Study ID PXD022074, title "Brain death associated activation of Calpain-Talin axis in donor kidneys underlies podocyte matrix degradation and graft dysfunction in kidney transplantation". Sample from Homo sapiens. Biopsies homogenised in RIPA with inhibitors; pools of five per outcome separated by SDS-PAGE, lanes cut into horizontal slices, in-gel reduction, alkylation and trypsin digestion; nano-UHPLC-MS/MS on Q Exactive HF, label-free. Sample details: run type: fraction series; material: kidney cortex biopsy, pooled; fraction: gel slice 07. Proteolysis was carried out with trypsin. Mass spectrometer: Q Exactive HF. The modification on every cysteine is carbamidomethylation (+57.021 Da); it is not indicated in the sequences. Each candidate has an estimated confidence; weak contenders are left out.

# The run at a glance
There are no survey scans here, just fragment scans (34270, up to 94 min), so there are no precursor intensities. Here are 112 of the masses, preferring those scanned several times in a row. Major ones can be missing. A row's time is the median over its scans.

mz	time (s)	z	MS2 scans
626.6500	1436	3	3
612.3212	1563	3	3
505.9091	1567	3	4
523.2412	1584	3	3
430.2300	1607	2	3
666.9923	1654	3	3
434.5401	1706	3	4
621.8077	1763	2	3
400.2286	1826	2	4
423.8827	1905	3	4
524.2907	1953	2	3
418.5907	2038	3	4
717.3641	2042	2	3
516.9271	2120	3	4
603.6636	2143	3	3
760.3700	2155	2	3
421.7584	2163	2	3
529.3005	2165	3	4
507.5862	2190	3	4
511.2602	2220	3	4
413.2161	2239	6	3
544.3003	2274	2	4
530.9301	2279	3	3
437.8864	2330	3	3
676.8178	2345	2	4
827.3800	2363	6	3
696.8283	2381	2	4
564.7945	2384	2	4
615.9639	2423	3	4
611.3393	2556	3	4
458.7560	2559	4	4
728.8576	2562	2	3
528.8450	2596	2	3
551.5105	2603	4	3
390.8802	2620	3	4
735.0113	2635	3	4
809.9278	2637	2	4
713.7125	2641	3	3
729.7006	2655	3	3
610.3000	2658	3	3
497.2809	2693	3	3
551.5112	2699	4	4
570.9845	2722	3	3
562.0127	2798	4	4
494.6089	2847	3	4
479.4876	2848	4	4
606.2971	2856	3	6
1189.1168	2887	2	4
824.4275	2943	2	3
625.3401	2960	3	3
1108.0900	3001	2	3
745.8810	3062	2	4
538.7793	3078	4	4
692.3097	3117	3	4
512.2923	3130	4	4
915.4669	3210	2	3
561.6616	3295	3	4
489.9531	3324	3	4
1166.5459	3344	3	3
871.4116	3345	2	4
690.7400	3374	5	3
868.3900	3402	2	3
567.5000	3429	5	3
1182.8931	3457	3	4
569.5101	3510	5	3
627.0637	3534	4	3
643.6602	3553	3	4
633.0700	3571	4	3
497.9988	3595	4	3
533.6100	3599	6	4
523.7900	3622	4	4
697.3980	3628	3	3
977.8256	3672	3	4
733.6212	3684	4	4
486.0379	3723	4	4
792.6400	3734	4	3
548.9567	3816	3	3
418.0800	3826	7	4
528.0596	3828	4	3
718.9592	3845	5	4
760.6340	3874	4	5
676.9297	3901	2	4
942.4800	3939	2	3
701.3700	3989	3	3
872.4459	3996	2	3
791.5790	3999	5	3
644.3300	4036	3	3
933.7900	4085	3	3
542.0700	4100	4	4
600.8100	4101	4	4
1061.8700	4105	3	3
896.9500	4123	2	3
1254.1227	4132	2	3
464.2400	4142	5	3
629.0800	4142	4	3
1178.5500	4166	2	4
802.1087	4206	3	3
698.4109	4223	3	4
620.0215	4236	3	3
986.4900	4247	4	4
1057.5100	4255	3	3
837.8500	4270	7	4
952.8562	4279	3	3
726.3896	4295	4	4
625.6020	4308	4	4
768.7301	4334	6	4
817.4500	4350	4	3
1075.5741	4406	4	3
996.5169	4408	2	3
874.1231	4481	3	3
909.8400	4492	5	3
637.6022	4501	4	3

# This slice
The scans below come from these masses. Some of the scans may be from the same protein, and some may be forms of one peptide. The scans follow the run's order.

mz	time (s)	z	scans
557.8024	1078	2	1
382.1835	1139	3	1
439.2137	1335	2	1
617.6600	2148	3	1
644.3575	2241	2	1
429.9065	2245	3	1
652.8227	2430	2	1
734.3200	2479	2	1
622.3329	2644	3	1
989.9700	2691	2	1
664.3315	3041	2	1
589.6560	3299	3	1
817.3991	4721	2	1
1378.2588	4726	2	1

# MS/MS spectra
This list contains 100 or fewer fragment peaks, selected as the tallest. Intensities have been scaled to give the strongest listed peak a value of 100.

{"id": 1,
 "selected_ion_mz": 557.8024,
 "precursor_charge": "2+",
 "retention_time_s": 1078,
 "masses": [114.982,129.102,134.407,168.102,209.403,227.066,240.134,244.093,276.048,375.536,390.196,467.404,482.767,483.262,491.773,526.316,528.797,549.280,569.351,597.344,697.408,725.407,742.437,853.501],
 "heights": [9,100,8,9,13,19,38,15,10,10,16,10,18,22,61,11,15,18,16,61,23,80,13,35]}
Possible identities:
1. RLQQAQKEN (confidence 99%)
From: Hexokinase HKDC1 (HKDC1, Q2TB90)
Interpreted peaks: 725.407 b6, 491.773 b8(2+), 597.344 b5, 853.501 b7, 697.408 a6, 483.262 b8-NH3(2+), 482.767 b8-H2O(2+), 549.280 prec-NH3(2+), 390.196 y3, 569.351 a5, 244.093 y2-H2O, 526.316 b4

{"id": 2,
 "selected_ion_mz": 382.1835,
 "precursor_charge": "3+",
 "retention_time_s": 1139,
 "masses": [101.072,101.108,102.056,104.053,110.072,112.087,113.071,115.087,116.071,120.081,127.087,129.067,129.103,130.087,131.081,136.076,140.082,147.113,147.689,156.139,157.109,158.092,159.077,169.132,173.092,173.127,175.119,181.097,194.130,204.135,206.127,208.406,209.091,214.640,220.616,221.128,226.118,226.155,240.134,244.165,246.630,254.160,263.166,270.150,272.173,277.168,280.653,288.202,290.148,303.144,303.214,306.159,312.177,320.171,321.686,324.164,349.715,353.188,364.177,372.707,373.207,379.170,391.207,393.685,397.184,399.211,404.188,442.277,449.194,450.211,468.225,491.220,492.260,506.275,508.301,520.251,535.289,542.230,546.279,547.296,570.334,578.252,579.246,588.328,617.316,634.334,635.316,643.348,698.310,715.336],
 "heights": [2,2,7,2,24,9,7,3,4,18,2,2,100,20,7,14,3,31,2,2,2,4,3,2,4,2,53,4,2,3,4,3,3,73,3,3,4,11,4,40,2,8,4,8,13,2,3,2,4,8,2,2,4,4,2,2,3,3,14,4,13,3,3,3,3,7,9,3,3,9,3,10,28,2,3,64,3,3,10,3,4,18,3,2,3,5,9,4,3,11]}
Possible identities:
1. GTHTAVSSNDR (confidence 99%)
From: Endoplasmic reticulum aminopeptidase 1 (ERAP1, Q9NZ08)
Interpreted peaks: 175.119 y1, 110.072 Imm-H, 578.252 y5, 491.220 y4, 450.211 b5-H2O, 112.087 Imm-R-NH3, 404.188 y3, 131.081 a2, 158.092 y1-NH3, 290.148 y2, 468.225 b5, 159.077 b2, 397.184 b4, 379.170 b4-H2O, 157.109 y1-H2O

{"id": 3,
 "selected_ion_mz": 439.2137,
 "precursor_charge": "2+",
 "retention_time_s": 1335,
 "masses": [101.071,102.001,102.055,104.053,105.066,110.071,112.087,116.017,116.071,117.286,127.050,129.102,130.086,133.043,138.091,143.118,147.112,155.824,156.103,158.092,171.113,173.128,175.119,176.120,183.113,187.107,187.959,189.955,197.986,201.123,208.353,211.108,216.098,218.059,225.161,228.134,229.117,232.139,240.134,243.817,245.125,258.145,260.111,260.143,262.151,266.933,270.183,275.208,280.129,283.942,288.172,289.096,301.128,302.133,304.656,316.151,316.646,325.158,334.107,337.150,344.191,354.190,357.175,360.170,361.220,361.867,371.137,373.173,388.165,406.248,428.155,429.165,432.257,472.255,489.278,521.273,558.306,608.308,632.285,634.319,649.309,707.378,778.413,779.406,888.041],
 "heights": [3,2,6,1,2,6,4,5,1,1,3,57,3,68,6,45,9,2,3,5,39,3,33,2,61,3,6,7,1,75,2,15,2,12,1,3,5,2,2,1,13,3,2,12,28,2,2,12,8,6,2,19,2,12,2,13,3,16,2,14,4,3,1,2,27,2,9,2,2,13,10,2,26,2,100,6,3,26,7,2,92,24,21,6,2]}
Possible identities:
1. EVCGAVSR (confidence 99%)
From: Hexokinase HKDC1 (HKDC1, Q2TB90)
Interpreted peaks: 489.278 y5, 649.309 y6, 201.123 a2, 133.043 Imm-C(cam), 175.119 y1, 262.151 y2, 361.220 y3, 432.257 y4, 289.096 internal-CGA, 325.158 y6(2+), 211.108 b2-H2O, 245.125 y2-NH3, 316.151 y6-H2O(2+), 218.059 internal-CG, 428.155 b4-H2O, 371.137 b3-H2O, 632.285 y6-NH3, 102.055 a1, 158.092 y1-NH3, 229.117 b2, 344.191 y3-NH3, 112.087 Imm-R-NH3, 228.134 internal-GAV, 187.107 internal-VS, 316.646 y6-NH3(2+), 258.145 internal-AVS, 472.255 y5-NH3, 388.165 internal-VCGA, 240.134 internal-AVS-H2O, 176.120 y1 iso1
Probable second peptide in the scan: VAVSDMKK, 2+, precursor 439.24. Ions: 147.112 y1, 171.113 b2, 270.183 b3, 275.208 y2, 406.248 y3, 521.273 y4, 608.308 y5, 707.378 y6, 778.413 y7

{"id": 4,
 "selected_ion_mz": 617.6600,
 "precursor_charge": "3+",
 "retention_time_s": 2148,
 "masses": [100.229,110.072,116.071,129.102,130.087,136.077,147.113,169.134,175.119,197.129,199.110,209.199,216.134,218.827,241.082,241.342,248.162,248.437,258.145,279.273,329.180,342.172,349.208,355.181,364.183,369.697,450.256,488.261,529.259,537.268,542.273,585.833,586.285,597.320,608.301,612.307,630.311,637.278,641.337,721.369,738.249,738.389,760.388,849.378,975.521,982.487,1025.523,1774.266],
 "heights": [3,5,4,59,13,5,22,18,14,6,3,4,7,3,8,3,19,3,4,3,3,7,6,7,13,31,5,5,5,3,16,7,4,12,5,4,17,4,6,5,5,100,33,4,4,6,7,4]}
Possible identities:
1. DGKEVTPVSSIPVETHR (confidence 99%)
From: Endoplasmic reticulum transmembrane helix translocase (ATP13A1, Q9HD20)
Interpreted peaks: 738.389 y6, 369.697 y6(2+), 169.134 internal-PV-CO, 630.311 b6, 542.273 y4, 175.119 y1, 364.183 b7(2+), 355.181 b7-H2O(2+), 1025.523 y9, 197.129 internal-PV, 641.337 y5, 982.487 b10-H2O, 529.259 b5, 110.072 Imm-H, 721.369 y6-NH3, 612.307 b6-H2O, 258.145 internal-KE

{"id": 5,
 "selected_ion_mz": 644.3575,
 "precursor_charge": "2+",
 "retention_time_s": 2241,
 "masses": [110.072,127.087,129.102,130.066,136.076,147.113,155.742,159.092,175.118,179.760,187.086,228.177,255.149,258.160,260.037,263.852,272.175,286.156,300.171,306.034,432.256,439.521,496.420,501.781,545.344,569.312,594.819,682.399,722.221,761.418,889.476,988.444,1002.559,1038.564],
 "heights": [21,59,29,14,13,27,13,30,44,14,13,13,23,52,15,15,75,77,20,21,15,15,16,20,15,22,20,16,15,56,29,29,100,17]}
Possible identities:
1. VWLQSEKLER (confidence 99%)
From: Endoplasmic reticulum aminopeptidase 1 (ERAP1, Q9NZ08)
Interpreted peaks: 1002.559 y8, 286.156 b2, 272.175 internal-WL-CO, 761.418 y6, 258.160 a2, 175.118 y1, 159.092 Imm-W, 889.476 y7, 501.781 y8(2+), 594.819 y9(2+), 300.171 internal-WL, 545.344 y4

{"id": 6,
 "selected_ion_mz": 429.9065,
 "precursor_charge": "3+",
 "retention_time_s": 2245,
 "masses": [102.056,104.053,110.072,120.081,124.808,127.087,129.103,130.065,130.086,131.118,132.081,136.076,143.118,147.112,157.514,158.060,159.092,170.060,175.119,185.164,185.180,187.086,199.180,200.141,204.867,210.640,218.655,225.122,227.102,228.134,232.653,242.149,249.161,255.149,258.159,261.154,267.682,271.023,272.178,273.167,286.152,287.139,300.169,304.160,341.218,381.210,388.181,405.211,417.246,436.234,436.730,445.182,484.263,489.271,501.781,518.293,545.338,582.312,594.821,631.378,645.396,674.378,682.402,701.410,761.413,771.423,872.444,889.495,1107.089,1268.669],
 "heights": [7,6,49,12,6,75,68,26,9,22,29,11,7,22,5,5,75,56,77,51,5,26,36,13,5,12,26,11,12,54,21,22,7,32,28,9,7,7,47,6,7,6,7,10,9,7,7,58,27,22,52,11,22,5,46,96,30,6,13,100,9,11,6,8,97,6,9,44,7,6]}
The same neutral mass as scan 5, at another charge and at about the same time. The peaks in common include that scan's b2, y1, y4, y6, y8(2+) and y9(2+).
Possible identities:
1. VWLQSEKLER (confidence 99%)
From: Endoplasmic reticulum aminopeptidase 1 (ERAP1, Q9NZ08)
Interpreted peaks: 761.413 y6, 175.119 y1, 159.092 Imm-W, 436.730 y7-NH3(2+), 501.781 y8(2+), 545.338 y4, 258.159 a2, 417.246 y3, 436.234 b7(2+), 484.263 b8-NH3(2+), 594.821 y9(2+), 674.378 y5, 304.160 y2, 872.444 y7-NH3, 381.210 y6(2+), 286.152 b2, 102.056 Imm-E, 287.139 y2-NH3

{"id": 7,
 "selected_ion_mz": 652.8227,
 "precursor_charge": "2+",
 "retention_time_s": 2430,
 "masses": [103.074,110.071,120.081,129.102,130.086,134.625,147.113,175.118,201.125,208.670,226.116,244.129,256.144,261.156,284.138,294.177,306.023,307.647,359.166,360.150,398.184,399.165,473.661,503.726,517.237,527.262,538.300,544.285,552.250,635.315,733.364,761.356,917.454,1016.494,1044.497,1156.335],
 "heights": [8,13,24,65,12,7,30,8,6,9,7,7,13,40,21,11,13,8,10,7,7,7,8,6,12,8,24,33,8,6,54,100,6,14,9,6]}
Possible identities:
1. RSDGTPFPWNK (confidence 99%)
From: Endoplasmic reticulum aminopeptidase 1 (ERAP1, Q9NZ08)
Interpreted peaks: 761.356 b7, 129.102 y1-H2O, 733.364 a7, 261.156 y2, 544.285 y4, 147.113 y1, 120.081 Imm-F, 284.138 internal-PW, 1016.494 a9, 256.144 internal-PW-CO, 517.237 b5, 130.086 y1-NH3, 359.166 b3, 1044.497 b9, 527.262 y4-NH3, 307.647 b6(2+), 399.165 b4-NH3, 244.129 y2-NH3, 398.184 b4-H2O

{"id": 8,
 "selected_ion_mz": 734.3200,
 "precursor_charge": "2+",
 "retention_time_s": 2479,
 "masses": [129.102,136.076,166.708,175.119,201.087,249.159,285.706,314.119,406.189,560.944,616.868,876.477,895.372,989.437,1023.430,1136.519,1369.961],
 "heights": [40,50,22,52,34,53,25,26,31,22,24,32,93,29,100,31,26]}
Possible identities:
1. EAMIQCSLEACR (confidence 99%)
From: Kanadaptin (SLC4A1AP, Q9BWU0)
Interpreted peaks: 1023.430 y8, 895.372 y7, 175.119 y1, 201.087 b2, 406.189 y3, 1136.519 y9, 314.119 b3-H2O

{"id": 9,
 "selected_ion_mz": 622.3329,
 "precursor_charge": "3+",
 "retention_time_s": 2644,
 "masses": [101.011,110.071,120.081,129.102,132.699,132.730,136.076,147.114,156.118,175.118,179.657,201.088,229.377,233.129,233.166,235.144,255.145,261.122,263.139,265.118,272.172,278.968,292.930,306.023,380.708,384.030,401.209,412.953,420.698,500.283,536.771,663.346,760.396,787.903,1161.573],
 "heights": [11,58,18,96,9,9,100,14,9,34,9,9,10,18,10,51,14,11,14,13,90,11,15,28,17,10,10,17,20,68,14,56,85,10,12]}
Possible identities:
1. VYTLKVEASNPYVEPR (confidence 99%)
From: Cadherin-6 (CDH6, P55285)
Interpreted peaks: 136.076 Imm-Y, 272.172 y2, 760.396 y6, 500.283 y4, 663.346 y5, 235.144 a2, 175.118 y1, 233.129 internal-PY-CO, 380.708 y6(2+), 255.145 y2-NH3, 263.139 b2, 265.118 internal-YT, 1161.573 y10, 261.122 internal-PY, 401.209 y3, 201.088 internal-EA

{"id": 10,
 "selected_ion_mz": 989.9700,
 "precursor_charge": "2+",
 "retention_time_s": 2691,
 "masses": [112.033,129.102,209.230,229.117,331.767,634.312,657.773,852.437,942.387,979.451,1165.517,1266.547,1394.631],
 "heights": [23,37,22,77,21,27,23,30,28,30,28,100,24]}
Possible identities:
1. DLIDKQTWTDEGSVSER (confidence 90%)
From: Endoplasmic reticulum aminopeptidase 1 (ERAP1, Q9NZ08)
Interpreted peaks: 1266.547 y11, 229.117 b2, 979.451 y9, 1165.517 y10, 634.312 y6, 1394.631 y12

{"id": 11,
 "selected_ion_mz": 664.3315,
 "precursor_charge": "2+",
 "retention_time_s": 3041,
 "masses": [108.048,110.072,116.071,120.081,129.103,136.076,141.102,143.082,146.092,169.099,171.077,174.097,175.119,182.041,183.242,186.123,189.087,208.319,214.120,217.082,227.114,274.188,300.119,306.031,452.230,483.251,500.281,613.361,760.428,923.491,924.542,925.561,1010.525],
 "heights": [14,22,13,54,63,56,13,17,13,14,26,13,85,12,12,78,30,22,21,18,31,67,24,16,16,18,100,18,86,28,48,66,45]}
Possible identities:
1. STESYFIPEVR (confidence 99%)
From: Platelet endothelial cell adhesion molecule (PECAM1, P16284)
Interpreted peaks: 500.281 y4, 760.428 y6, 175.119 y1, 274.188 y2, 136.076 Imm-Y, 120.081 Imm-F, 1010.525 y8, 189.087 b2, 923.491 y7, 171.077 b2-H2O, 300.119 b3-H2O, 613.361 y5, 217.082 internal-ES, 483.251 y4-NH3

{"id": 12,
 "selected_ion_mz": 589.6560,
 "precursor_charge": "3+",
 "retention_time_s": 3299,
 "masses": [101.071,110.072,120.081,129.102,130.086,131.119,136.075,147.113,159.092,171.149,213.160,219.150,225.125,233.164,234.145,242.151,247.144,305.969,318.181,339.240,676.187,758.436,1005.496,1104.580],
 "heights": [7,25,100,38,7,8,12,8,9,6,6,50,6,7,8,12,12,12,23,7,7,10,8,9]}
Possible identities:
1. FVGFIVVSCPLKADSK (confidence 90%)
From: Endoplasmic reticulum transmembrane helix translocase (ATP13A1, Q9HD20)
Interpreted peaks: 120.081 Imm-F, 219.150 a2, 129.102 y1-H2O, 318.181 internal-GFI, 247.144 b2, 758.436 y7, 1104.580 y10, 1005.496 y9, 234.145 y2, 147.113 y1, 339.240 internal-PLK, 130.086 y1-NH3, 213.160 internal-IV

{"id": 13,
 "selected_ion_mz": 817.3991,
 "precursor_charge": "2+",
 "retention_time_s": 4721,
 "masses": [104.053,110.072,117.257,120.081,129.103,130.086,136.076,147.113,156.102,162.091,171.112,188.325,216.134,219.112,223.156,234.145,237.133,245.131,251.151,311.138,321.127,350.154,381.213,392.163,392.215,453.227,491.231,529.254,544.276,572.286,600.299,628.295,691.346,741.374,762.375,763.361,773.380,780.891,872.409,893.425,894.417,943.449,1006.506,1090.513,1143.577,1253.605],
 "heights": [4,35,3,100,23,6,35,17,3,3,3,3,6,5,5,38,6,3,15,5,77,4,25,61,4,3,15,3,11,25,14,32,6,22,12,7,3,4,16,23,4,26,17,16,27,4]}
Possible identities:
1. [Acetyl]-MFAVHLMAFYFSK (confidence 99%)
From: Hexokinase HKDC1 (HKDC1, Q2TB90)
Interpreted peaks: 120.081 Imm-F, 321.127 b2, 392.163 b3, 234.145 y2, 136.076 Imm-Y, 110.072 Imm-H, 628.295 b5, 1143.577 y9, 943.449 b8, 381.213 y3, 572.286 y9(2+), 129.103 y1-H2O, 893.425 y7, 741.374 b6, 1006.506 y8, 147.113 y1, 1090.513 b9, 872.409 b7, 251.151 internal-HL, 491.231 b4, 600.299 a5, 762.375 y6, 544.276 y4, 216.134 y2-H2O, 237.133 internal-VH, 691.346 y5, 130.086 y1-NH3, 223.156 internal-HL-CO, 219.112 internal-FA, 311.138 internal-FY, 350.154 internal-MAF, 104.053 Imm-M, 453.227 internal-HLMA, 245.131 internal-LM, 171.112 internal-AV

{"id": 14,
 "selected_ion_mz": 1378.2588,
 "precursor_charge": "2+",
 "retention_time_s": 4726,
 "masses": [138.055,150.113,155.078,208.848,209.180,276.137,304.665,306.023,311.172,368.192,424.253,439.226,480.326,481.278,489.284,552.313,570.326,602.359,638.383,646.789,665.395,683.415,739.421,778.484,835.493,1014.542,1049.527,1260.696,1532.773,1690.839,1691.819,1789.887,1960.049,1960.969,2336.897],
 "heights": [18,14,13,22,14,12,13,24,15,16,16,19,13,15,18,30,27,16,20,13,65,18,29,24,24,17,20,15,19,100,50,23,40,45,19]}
Possible identities:
1. GALGSIALLGLVGTTVCSAFQHLGWVK (confidence 90%)
From: Glutathione S-transferase 3, mitochondrial (MGST3, O14880)
Interpreted peaks: 1690.839 y15, 665.395 b8-H2O, 1960.049 y18, 552.313 b7-H2O, 739.421 y6, 570.326 b7, 778.484 b9-H2O, 835.493 b10-H2O, 1789.887 y16, 1532.773 y13, 489.284 y4, 683.415 b8, 1014.542 y8, 368.192 b5-H2O, 602.359 y5, 481.278 b6-H2O, 276.137 internal-FQ

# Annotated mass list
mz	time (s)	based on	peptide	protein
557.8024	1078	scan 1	RLQQAQKEN	HKDC1
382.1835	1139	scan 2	GTHTAVSSNDR	ERAP1
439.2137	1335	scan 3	EVCGAVSR	HKDC1
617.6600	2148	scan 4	DGKEVTPVSSIPVETHR	ATP13A1
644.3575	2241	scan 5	VWLQSEKLER	ERAP1
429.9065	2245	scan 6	VWLQSEKLER	ERAP1
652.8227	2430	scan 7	RSDGTPFPWNK	ERAP1
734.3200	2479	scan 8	EAMIQCSLEACR	SLC4A1AP
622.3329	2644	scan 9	VYTLKVEASNPYVEPR	CDH6
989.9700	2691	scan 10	DLIDKQTWTDEGSVSER	ERAP1
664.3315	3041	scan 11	STESYFIPEVR	PECAM1
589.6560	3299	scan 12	FVGFIVVSCPLKADSK	ATP13A1
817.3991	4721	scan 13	[Acetyl]-MFAVHLMAFYFSK	HKDC1
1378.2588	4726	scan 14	GALGSIALLGLVGTTVCSAFQHLGWVK	MGST3

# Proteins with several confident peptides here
- Scans 1, 3 and 13: 3 peptides of Hexokinase HKDC1 (HKDC1, Q2TB90). These scans cover residues 1-13, 820-827 and 909-917 of its 917 residues.
- Scans 2, 5, 6, 7 and 10: 4 peptides of Endoplasmic reticulum aminopeptidase 1 (ERAP1, Q9NZ08). These scans cover residues 41-51, 626-636, 709-725 and 931-940 of its 941 residues.
- Scans 4 and 12: 2 peptides of Endoplasmic reticulum transmembrane helix translocase (ATP13A1, Q9HD20). These scans cover residues 553-569 and 715-730 of its 1204 residues.